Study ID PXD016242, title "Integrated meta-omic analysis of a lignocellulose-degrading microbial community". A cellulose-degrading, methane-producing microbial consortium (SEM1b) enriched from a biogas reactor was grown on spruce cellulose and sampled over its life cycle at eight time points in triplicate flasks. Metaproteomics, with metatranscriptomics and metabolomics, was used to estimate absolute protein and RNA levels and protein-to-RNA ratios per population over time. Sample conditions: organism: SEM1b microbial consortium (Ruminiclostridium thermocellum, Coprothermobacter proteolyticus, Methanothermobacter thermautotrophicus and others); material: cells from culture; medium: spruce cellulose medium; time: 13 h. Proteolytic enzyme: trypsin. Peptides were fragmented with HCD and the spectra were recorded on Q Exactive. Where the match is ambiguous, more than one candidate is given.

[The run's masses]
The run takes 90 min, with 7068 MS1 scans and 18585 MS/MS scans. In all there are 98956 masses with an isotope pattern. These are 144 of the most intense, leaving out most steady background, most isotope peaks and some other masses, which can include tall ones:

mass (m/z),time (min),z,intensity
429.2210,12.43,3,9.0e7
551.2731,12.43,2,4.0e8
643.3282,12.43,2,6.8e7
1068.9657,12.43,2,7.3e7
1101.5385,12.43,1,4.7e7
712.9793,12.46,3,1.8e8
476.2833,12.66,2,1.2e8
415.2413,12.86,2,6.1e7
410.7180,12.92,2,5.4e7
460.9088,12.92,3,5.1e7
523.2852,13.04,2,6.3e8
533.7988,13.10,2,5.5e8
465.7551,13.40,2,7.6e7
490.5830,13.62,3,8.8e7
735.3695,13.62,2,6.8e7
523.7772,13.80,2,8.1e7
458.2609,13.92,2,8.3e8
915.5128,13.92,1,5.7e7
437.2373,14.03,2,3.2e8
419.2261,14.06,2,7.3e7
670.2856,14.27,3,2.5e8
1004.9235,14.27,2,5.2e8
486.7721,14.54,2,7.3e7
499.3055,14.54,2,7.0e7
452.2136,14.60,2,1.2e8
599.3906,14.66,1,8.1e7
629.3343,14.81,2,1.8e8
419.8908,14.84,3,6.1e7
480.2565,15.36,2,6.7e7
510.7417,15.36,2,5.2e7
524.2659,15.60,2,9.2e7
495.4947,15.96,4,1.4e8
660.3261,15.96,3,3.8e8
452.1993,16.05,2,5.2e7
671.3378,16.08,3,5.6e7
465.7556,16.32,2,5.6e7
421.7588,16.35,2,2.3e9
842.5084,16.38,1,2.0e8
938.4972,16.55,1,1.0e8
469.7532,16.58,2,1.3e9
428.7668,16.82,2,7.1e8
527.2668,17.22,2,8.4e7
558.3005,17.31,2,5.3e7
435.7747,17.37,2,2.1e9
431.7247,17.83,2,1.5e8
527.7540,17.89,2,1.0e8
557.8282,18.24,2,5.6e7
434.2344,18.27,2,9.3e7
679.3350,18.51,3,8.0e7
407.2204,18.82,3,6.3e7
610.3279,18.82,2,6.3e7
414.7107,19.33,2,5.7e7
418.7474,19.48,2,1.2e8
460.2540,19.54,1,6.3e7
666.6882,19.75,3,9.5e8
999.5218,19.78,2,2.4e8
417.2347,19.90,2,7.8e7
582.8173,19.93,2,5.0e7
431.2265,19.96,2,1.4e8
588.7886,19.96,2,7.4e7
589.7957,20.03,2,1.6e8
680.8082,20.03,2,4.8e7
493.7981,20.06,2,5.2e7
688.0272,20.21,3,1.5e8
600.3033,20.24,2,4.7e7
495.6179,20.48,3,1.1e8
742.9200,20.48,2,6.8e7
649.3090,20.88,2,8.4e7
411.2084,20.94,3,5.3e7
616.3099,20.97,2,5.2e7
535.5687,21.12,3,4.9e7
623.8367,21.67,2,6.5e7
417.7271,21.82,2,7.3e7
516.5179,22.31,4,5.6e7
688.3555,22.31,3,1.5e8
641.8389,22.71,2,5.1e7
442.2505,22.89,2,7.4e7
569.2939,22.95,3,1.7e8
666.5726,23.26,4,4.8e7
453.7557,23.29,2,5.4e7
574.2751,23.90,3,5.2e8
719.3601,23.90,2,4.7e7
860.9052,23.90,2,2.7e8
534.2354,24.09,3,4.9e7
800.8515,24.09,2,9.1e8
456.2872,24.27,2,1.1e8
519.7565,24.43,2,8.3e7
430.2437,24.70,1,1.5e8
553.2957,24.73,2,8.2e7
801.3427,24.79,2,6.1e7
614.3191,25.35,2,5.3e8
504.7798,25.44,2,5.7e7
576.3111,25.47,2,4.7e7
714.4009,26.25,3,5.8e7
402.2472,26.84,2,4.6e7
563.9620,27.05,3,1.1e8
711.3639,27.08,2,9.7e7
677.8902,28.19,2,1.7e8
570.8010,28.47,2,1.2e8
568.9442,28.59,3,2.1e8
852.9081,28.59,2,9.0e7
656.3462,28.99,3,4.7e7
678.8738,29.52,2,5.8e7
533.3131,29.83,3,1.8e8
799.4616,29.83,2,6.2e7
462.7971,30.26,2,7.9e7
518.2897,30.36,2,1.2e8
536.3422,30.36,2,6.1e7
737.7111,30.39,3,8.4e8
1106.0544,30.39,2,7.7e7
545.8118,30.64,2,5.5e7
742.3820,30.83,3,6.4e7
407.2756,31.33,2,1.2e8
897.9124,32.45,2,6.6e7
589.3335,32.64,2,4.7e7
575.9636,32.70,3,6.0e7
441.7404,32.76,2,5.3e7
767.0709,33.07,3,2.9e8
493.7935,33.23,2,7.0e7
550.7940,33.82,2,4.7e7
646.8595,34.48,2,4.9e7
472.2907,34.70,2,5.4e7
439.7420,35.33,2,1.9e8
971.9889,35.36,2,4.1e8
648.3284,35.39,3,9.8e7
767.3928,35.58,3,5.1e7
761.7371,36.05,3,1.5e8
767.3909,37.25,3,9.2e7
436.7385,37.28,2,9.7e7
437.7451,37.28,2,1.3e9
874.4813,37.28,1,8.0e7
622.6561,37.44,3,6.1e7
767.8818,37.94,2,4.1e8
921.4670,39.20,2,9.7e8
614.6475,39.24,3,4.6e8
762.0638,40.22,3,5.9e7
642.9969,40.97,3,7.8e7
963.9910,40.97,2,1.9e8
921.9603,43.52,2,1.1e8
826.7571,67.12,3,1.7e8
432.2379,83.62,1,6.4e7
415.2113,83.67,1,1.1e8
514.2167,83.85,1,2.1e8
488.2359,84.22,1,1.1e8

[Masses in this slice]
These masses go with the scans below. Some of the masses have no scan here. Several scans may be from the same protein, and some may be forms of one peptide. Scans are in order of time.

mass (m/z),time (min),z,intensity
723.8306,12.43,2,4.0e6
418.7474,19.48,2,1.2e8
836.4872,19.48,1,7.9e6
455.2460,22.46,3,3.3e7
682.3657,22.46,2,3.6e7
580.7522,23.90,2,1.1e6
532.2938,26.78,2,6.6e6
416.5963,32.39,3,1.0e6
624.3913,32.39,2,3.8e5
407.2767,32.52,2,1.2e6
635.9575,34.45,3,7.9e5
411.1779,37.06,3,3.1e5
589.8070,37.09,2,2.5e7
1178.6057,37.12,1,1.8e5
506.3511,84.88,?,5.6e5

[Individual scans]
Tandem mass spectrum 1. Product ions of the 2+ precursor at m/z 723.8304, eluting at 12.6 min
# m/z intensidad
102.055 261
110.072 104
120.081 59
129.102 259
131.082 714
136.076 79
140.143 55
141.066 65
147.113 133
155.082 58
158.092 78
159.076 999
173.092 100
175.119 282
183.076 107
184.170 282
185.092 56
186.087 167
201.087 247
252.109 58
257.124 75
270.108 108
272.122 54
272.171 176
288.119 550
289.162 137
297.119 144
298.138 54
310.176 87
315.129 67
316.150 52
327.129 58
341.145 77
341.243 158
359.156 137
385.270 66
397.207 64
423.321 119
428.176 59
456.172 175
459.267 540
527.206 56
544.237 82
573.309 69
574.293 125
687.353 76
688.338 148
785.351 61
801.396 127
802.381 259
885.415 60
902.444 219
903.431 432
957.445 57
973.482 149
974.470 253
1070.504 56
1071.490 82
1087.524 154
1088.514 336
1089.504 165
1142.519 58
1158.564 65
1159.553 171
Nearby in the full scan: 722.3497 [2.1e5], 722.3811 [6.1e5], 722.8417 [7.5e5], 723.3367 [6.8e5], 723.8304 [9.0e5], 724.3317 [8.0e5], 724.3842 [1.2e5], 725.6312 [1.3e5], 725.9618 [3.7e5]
First choice: SAEANATNNN[+0.9840]GLNR
Probability correct: 95%
Competing matches: none
From: Large ribosomal subunit protein uL22 (rplV, A3DJH7, Acetivibrio thermocellus)
What each peak is:
175.12,y1
289.16,y2
459.27,y4
574.29,y5
688.34,y6
802.38,y7
903.43,y8
974.47,y9
1088.51,y10
1159.55,y11
159.08,b2
288.12,b3
359.16,b4
544.24,b6
158.09,y1-NH3
785.35,y7-NH3
885.42,y8-H2O
957.45,y9-NH3
1070.50,y10-H2O
1071.49,y10-NH3
1142.52,y11-NH3
141.07,b2-H2O
270.11,b3-H2O
341.15,b4-H2O
456.17,b5-NH3
527.21,b6-NH3
131.08,a2
155.08,internal AT-H2O
173.09,internal AT
183.08,internal AE-H2O
186.09,internal AN
201.09,internal AE
257.12,internal ANA
272.12,internal AEA
297.12,internal EAN-H2O
315.13,internal EAN
102.06,imm E

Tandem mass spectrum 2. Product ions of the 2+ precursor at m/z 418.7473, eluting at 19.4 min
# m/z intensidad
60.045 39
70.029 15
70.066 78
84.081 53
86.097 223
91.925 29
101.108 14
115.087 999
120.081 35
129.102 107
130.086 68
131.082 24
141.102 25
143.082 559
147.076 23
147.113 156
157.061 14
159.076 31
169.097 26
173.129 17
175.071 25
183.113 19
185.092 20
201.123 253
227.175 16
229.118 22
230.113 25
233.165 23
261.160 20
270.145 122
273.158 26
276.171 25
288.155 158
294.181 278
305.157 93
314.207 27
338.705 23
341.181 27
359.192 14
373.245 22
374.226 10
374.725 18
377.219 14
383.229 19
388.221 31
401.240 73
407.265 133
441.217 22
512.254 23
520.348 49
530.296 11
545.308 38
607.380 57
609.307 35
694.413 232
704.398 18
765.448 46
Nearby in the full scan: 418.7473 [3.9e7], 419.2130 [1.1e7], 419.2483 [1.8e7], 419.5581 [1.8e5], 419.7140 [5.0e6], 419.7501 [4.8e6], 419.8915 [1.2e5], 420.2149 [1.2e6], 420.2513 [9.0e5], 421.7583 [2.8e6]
First choice: AASSILFK
Probability correct: 99%
Competing matches: none
From: Large ribosomal subunit protein uL22 (rplV, A3DJH7, Acetivibrio thermocellus)
What each peak is:
147.11,y1
294.18,y2
407.27,y3
520.35,y4
607.38,y5
694.41,y6
765.45,y7
383.23,y7(2+)
143.08,b2
230.11,b3
129.10,y1-H2O
130.09,y1-NH3
276.17,y2-H2O
338.71,y6-H2O(2+)
374.23,y7-H2O(2+)
115.09,a2
131.08,internal AS-CO
147.08,internal SS-CO
157.06,internal SS-H2O
159.08,internal AS
173.13,internal SI-CO
175.07,internal SS
183.11,internal SI-H2O
201.12,internal SI
227.18,internal IL
233.17,internal LF-CO
261.16,internal LF
270.15,internal SSI-H2O
288.16,internal SSI
314.21,internal SIL
359.19,internal ASSI
401.24,internal SSIL
60.05,imm S
84.08,imm K-NH3
86.10,imm L/I
101.11,imm K
120.08,imm F

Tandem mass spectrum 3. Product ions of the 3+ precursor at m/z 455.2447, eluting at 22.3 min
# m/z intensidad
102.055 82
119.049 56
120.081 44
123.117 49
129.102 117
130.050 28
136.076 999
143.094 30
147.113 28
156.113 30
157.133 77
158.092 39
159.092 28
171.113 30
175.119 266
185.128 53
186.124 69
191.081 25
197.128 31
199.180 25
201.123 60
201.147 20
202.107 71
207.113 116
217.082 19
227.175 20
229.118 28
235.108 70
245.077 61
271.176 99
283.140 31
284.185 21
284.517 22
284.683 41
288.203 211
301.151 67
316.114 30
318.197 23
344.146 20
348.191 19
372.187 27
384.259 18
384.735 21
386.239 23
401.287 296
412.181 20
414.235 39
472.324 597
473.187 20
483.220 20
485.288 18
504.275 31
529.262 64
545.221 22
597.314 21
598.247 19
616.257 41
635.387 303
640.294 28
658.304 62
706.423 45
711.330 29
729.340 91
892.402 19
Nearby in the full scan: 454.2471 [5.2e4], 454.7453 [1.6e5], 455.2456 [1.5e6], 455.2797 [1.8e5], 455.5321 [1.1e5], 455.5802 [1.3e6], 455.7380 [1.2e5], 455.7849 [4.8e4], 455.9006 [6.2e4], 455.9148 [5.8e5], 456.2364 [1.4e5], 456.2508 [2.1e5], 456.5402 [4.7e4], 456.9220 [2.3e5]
First choice: GKDIDEAYAILR
Probability correct: 99%
Competing matches: none
From: Large ribosomal subunit protein uL22 (rplV, A3DJH7, Acetivibrio thermocellus)
What each peak is:
175.12,y1
288.20,y2
401.29,y3
201.15,y3(2+)
472.32,y4
635.39,y5
318.20,y5(2+)
706.42,y6
186.12,b2
301.15,b3
414.24,b4
529.26,b5
658.30,b6
729.34,b7
892.40,b8
158.09,y1-NH3
271.18,y2-NH3
384.26,y3-NH3
283.14,b3-H2O
640.29,b6-H2O
711.33,b7-H2O
386.24,a4
157.13,internal AI-CO
185.13,internal AI
199.18,internal IL-CO
201.12,internal DI-CO
207.11,internal AY-CO
217.08,internal DE-CO
227.18,internal IL
229.12,internal DI
235.11,internal AY
245.08,internal DE
316.11,internal DEA
344.15,internal DID
348.19,internal YAI
473.19,internal DIDE
102.06,imm E
136.08,imm Y

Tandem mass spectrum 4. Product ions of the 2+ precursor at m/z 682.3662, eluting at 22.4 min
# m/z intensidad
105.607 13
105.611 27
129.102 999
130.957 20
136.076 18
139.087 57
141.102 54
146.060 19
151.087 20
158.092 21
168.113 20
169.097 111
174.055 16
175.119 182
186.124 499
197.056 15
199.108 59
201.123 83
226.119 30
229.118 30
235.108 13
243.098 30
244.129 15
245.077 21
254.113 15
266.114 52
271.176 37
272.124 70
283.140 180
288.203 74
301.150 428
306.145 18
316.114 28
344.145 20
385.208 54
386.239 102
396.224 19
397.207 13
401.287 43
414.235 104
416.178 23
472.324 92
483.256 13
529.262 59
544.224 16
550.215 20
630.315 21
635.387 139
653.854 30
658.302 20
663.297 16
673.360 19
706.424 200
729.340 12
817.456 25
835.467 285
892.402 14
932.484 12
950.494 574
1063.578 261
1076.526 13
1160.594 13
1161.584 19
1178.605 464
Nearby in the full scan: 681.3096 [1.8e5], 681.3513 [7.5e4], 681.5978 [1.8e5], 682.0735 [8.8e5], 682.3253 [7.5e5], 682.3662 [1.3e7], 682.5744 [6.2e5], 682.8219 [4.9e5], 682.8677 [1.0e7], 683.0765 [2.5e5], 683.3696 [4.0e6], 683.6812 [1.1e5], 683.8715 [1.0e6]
The same neutral mass as scan 3, in a different charge state and at about the same time. The peaks in common include that scan's b7, b8, y1, y2, y3, y4, y5 and y6.
First choice: GKDIDEAYAILR
Probability correct: 99%
Competing matches: none
From: Large ribosomal subunit protein uL22 (rplV, A3DJH7, Acetivibrio thermocellus)
What each peak is:
175.12,y1
288.20,y2
401.29,y3
472.32,y4
635.39,y5
706.42,y6
835.47,y7
950.49,y8
1063.58,y9
1178.61,y10
653.85,y11(2+)
186.12,b2
301.15,b3
414.24,b4
529.26,b5
658.30,b6
729.34,b7
892.40,b8
1076.53,b10
158.09,y1-NH3
271.18,y2-NH3
817.46,y7-H2O
932.48,y8-H2O
1160.59,y10-H2O
1161.58,y10-NH3
168.11,b2-H2O
169.10,b2-NH3
283.14,b3-H2O
396.22,b4-H2O
397.21,b4-NH3
386.24,a4
673.36,precursor-H2O(2+)
201.12,internal DI-CO
229.12,internal DI
235.11,internal AY
244.13,internal KD
245.08,internal DE
306.15,internal AYA
316.11,internal DEA
344.15,internal DID
136.08,imm Y

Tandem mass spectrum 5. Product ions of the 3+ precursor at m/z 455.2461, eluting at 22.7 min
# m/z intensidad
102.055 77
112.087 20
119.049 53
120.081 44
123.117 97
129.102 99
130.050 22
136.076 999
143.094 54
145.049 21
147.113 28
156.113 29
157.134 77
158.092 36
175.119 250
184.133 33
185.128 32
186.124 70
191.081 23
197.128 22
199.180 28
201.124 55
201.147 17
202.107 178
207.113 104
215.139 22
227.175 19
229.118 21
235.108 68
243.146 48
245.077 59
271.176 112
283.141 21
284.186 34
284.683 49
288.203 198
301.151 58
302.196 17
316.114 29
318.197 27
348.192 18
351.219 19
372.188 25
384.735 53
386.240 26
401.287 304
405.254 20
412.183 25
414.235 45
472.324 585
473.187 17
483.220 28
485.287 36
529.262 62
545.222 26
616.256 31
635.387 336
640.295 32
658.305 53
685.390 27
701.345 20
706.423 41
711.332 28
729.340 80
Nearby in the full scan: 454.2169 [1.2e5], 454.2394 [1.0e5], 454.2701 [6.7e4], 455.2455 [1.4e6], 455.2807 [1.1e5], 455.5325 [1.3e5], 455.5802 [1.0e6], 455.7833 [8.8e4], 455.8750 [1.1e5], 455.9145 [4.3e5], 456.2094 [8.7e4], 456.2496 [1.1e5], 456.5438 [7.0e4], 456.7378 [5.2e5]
Same neutral mass as scan 4, at another charge and at about the same time. Shared peaks include scan 4's b6, b7, y1, y2, y3, y4, y5 and y6.
First choice: GKDIDEAYAILR
Probability correct: 99%
Competing matches: none
From: Large ribosomal subunit protein uL22 (rplV, A3DJH7, Acetivibrio thermocellus)
What each peak is:
175.12,y1
288.20,y2
401.29,y3
201.15,y3(2+)
472.32,y4
635.39,y5
318.20,y5(2+)
706.42,y6
186.12,b2
301.15,b3
414.24,b4
529.26,b5
658.31,b6
729.34,b7
158.09,y1-NH3
271.18,y2-NH3
283.14,b3-H2O
640.30,b6-H2O
711.33,b7-H2O
386.24,a4
701.35,a7
157.13,internal AI-CO
185.13,internal AI
199.18,internal IL-CO
201.12,internal DI-CO
207.11,internal AY-CO
227.18,internal IL
229.12,internal DI
235.11,internal AY
245.08,internal DE
316.11,internal DEA
348.19,internal YAI
473.19,internal DIDE
102.06,imm E
112.09,imm R-NH3
136.08,imm Y

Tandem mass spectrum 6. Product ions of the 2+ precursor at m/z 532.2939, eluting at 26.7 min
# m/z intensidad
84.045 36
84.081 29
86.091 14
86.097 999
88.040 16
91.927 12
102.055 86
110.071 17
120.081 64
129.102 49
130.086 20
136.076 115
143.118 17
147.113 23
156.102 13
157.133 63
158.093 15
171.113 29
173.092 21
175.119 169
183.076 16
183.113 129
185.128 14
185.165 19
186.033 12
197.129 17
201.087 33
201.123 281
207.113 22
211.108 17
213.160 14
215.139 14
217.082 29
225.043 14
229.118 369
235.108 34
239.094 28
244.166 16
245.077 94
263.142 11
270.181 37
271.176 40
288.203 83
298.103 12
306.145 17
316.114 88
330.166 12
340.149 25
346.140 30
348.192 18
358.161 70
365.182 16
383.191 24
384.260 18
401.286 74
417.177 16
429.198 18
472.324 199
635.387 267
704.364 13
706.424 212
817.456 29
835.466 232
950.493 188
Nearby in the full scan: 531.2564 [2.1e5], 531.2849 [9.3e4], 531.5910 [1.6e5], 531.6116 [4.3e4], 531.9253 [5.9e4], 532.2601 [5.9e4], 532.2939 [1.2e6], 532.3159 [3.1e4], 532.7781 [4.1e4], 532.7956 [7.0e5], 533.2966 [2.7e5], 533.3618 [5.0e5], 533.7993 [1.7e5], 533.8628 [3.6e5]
Compared with scan 3, this peptide measures about 300.14 Da lighter. Shared peaks include that scan's y1, y2, y3, y4, y5 and y6. Moved by the same mass: scan 3's b5 to 229.12 (b2 here), b6 to 358.16 (b3 here), b7 to 429.20 (b4 here).
First choice: IDEAYAILR
Probability correct: 90%
Competing matches: LDEAYAILR (10%)
From: Large ribosomal subunit protein uL22 (rplV, A3DJH7, Acetivibrio thermocellus)
What each peak is for the leading candidate:
175.12,y1
288.20,y2
401.29,y3
472.32,y4
635.39,y5
706.42,y6
835.47,y7
950.49,y8
229.12,b2
358.16,b3
429.20,b4
158.09,y1-NH3
271.18,y2-NH3
384.26,y3-NH3
817.46,y7-H2O
211.11,b2-H2O
340.15,b3-H2O
201.12,a2
330.17,a3
157.13,internal AI-CO
173.09,internal EA-CO
183.08,internal EA-H2O
185.13,internal AI
201.09,internal EA
207.11,internal AY-CO
217.08,internal DE-CO
235.11,internal AY
245.08,internal DE
298.10,internal DEA-H2O
306.15,internal AYA
316.11,internal DEA
348.19,internal YAI
84.05,imm E-H2O
86.10,imm L/I
88.04,imm D
102.06,imm E
136.08,imm Y

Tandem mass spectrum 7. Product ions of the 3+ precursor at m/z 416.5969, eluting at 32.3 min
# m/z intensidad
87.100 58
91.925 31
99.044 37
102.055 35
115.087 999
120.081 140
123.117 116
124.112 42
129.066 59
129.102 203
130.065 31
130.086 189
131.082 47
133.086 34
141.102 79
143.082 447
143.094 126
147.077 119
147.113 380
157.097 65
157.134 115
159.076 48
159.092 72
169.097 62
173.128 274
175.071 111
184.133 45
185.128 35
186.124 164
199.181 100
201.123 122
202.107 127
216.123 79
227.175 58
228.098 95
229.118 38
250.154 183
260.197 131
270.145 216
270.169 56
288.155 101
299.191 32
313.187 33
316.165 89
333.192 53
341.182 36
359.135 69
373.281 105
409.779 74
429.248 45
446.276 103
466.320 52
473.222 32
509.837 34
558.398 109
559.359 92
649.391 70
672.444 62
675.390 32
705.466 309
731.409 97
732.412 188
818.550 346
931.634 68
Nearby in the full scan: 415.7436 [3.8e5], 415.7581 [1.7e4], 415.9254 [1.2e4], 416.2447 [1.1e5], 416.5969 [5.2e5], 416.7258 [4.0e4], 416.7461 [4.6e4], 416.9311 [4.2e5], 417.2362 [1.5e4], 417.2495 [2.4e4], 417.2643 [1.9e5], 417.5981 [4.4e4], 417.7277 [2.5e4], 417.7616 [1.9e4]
Against scan 2, this peptide measures about 411.29 Da heavier. The peaks in common include scan 2's b2 and y1. Moved by the same mass: scan 2's y2 to 705.47 (y5 here), y3 to 818.55 (y6 here), y4 to 931.63 (y7 here).
First choice: AASSILFK[+57.0215]LLK
Probability correct: 90%
Competing matches: none
From: Large ribosomal subunit protein uL22 (rplV, A3DJH7, Acetivibrio thermocellus)
What each peak is:
147.11,y1
260.20,y2
373.28,y3
558.40,y4
705.47,y5
818.55,y6
409.78,y6(2+)
931.63,y7
466.32,y7(2+)
509.84,y8(2+)
143.08,b2
129.10,y1-H2O
130.09,y1-NH3
429.25,b8-H2O(2+)
115.09,a2
131.08,internal AS-CO
147.08,internal SS-CO
159.08,internal AS
173.13,internal SI-CO
175.07,internal SS
199.18,internal IL-CO
201.12,internal SI
227.18,internal IL
270.15,internal SSI-H2O
288.16,internal SSI
333.19,internal FK[+57.0215]
446.28,internal LFK[+57.0215]
559.36,internal ILFK[+57.0215]
120.08,imm F

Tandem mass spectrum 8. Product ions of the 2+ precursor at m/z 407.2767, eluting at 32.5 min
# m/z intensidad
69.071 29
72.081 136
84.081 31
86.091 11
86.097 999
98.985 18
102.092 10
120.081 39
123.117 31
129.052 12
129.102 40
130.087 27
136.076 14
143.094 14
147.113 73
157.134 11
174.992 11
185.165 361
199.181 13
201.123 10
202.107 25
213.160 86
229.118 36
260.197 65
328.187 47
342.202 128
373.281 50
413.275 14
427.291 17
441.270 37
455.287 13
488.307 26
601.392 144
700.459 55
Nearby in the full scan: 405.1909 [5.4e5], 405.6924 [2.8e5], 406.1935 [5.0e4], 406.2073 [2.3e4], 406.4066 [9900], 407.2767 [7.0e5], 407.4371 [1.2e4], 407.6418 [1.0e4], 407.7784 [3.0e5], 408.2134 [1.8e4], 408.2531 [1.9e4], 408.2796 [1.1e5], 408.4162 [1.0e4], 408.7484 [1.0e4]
First choice: IVLDLIK
Probability correct: 98%
Competing matches: none
From: Large ribosomal subunit protein uL22 (rplV, A3DJH7, Acetivibrio thermocellus)
What each peak is:
147.11,y1
260.20,y2
373.28,y3
488.31,y4
601.39,y5
700.46,y6
213.16,b2
441.27,b4
129.10,y1-H2O
130.09,y1-NH3
185.17,a2
413.28,a4
201.12,internal LD-CO
229.12,internal LD
328.19,internal VLD
342.20,internal LDL
455.29,internal LDLI
72.08,imm V
84.08,imm K-NH3
86.10,imm L/I

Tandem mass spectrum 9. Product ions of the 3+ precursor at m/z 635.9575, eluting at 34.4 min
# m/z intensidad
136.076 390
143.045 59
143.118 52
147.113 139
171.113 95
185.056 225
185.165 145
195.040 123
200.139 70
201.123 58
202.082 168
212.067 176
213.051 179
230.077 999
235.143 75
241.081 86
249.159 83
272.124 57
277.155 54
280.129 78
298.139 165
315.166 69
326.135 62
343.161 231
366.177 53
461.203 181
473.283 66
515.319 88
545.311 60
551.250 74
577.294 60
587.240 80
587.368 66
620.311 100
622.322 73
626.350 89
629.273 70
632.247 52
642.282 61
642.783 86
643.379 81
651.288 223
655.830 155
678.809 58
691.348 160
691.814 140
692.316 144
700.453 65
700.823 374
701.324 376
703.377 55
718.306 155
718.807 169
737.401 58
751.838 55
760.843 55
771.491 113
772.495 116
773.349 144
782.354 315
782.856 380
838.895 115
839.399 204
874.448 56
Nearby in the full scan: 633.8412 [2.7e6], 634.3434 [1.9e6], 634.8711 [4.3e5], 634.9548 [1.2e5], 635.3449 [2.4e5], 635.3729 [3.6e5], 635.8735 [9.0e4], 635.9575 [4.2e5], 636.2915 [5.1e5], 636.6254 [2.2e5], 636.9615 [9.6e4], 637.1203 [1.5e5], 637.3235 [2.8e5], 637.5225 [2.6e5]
First choice: DNLYVAEAYADQGPTLK, carrying a calcium ion in place of two protons (+37.947 Da) at an undetermined site
Probability correct: 40%
Competing matches: none
From: Large ribosomal subunit protein uL22 (rplV, A3DJH7, Acetivibrio thermocellus), if the peptide is right
What each peak is:
147.11,y1
515.32,y5
643.38,y6
651.29,y12(2+)
700.82,y13(2+)
782.35,y14(2+)
838.90,y15(2+)
230.08,b2
343.16,b3
249.16,y5-H2O(2+)
626.35,y6-NH3
642.28,y12-H2O(2+)
691.81,y13-H2O(2+)
692.32,y13-NH3(2+)
773.35,y14-H2O(2+)
212.07,b2-H2O
213.05,b2-NH3
326.14,b3-NH3
202.08,a2
315.17,a3
143.12,internal VA-CO
171.11,internal VA
277.16,internal LY
136.08,imm Y
642.78,y12-H2O(2+)+i
701.32,y13(2+)+i
782.86,y14(2+)+i
839.40,y15(2+)+i

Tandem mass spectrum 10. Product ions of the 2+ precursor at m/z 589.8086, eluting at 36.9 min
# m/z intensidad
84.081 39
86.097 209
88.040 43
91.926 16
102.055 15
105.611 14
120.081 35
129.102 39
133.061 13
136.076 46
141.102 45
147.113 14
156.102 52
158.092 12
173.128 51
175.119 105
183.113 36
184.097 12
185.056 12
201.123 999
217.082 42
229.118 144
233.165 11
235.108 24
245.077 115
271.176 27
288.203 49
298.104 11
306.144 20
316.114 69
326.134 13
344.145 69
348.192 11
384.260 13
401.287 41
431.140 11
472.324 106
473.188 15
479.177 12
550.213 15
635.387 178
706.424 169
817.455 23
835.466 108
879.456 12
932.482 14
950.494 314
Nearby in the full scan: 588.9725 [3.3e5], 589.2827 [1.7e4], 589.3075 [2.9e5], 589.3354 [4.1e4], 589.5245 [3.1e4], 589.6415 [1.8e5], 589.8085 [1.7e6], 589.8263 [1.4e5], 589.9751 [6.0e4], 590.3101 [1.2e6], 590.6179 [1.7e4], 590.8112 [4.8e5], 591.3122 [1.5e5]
Relative to scan 6, this peptide measures about 115.03 Da heavier. Recurring here: scan 6's y1, y2, y3, y4, y5, y6, y7 and y8. Shifted by that mass: that scan's b2 to 344.15 (b3 here), b3 to 473.19 (b4 here).
First choice: DIDEAYAILR
Probability correct: 99%
Competing matches: none
From: Large ribosomal subunit protein uL22 (rplV, A3DJH7, Acetivibrio thermocellus)
What each peak is:
175.12,y1
288.20,y2
401.29,y3
472.32,y4
635.39,y5
706.42,y6
835.47,y7
950.49,y8
229.12,b2
344.15,b3
473.19,b4
158.09,y1-NH3
271.18,y2-NH3
384.26,y3-NH3
817.46,y7-H2O
932.48,y8-H2O
326.13,b3-H2O
88.04,a1
201.12,a2
217.08,internal DE-CO
235.11,internal AY
245.08,internal DE
298.10,internal DEA-H2O
306.14,internal AYA
316.11,internal DEA
348.19,internal YAI
479.18,internal DEAY
86.10,imm L/I
102.06,imm E
136.08,imm Y

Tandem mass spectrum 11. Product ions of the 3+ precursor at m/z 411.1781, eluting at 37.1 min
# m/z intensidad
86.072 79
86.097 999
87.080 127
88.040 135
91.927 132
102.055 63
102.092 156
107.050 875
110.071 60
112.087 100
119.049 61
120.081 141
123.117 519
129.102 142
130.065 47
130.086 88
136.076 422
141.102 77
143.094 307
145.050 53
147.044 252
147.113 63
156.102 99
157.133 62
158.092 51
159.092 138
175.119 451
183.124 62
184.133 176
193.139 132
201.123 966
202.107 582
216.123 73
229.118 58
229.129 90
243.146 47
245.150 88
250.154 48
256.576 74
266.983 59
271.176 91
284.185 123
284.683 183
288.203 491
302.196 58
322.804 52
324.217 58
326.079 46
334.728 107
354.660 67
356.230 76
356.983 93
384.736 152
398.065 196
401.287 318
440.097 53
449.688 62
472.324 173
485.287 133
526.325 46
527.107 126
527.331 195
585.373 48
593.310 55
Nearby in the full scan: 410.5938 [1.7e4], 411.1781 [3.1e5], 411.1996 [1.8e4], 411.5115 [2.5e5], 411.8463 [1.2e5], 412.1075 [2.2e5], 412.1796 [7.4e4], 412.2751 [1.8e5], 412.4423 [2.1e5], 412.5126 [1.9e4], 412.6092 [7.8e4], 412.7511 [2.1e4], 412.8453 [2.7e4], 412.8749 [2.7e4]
Compared with scan 10, this peptide measures about 52.91 Da heavier. The peaks in common include that scan's b2, y1, y2, y3 and y4.
First choice: DIDEAYAILR plus an iron(III) ion in place of three protons (+52.911 Da), site not determined
Probability correct: 90%
Competing matches: none
From: Large ribosomal subunit protein uL22 (rplV, A3DJH7, Acetivibrio thermocellus)
What each peak is:
175.12,y1
288.20,y2
401.29,y3
472.32,y4
229.12,b2
158.09,y1-NH3
271.18,y2-NH3
88.04,a1
201.12,a2
86.10,imm L/I
102.06,imm E
112.09,imm R-NH3
136.08,imm Y

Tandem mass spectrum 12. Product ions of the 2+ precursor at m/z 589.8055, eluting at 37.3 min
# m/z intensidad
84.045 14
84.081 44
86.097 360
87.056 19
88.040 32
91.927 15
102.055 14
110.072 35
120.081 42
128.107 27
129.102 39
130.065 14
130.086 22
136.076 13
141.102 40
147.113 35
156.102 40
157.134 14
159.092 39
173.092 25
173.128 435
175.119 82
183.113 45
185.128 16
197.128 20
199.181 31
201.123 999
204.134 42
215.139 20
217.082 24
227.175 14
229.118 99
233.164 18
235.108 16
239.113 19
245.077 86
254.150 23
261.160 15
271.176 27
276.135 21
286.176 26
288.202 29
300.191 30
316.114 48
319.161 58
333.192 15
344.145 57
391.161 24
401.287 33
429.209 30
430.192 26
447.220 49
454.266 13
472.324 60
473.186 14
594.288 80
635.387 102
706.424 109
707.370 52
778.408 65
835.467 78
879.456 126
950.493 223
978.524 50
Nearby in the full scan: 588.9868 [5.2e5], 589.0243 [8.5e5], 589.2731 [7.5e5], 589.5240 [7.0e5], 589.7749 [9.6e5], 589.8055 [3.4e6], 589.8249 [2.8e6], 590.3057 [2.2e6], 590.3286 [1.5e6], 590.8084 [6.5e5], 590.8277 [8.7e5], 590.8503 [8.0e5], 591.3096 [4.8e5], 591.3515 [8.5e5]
The same precursor as scan 10 and at about the same time. The peaks in common include that scan's y1, y2, y3, y4, y5, y6, y7 and y8.
First choice: DIDEAYAILR
Probability correct: 99%
Competing matches: none
From: Large ribosomal subunit protein uL22 (rplV, A3DJH7, Acetivibrio thermocellus)
What each peak is:
175.12,y1
288.20,y2
401.29,y3
472.32,y4
635.39,y5
706.42,y6
835.47,y7
950.49,y8
229.12,b2
344.15,b3
473.19,b4
271.18,y2-NH3
88.04,a1
201.12,a2
157.13,internal AI-CO
185.13,internal AI
199.18,internal IL-CO
217.08,internal DE-CO
227.18,internal IL
235.11,internal AY
245.08,internal DE
316.11,internal DEA
84.05,imm E-H2O
86.10,imm L/I
102.06,imm E
136.08,imm Y

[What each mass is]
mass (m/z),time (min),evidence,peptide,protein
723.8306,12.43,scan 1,SAEANATNNN[+0.9840]GLNR,rplV
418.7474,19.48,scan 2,AASSILFK,rplV
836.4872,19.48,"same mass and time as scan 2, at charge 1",AASSILFK,rplV
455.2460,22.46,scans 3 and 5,GKDIDEAYAILR,rplV
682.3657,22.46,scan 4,GKDIDEAYAILR,rplV
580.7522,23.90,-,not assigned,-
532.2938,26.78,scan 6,IDEAYAILR,rplV
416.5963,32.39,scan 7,AASSILFK[+57.0215]LLK,rplV
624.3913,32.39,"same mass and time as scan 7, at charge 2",AASSILFK[+57.0215]LLK,rplV
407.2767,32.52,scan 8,IVLDLIK,rplV
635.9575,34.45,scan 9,"DNLYVAEAYADQGPTLK and a calcium ion in place of two protons (+37.947 Da), position not fixed by the fragments (only a guess)","rplV, if the peptide is right"
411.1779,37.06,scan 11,"DIDEAYAILR plus an iron(III) ion in place of three protons (+52.911 Da), site not determined",rplV
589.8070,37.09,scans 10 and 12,DIDEAYAILR,rplV
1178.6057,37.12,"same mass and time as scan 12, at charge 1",DIDEAYAILR,rplV
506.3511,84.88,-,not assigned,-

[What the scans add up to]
- Scans 1, 2, 3, 4, 5, 6, 7, 8, 10, 11 and 12: 7 peptides of Large ribosomal subunit protein uL22 (rplV, A3DJH7, Acetivibrio thermocellus). These scans cover residues 33-51 and 56-80 of its 125 residues. Scan 9 may belong here too.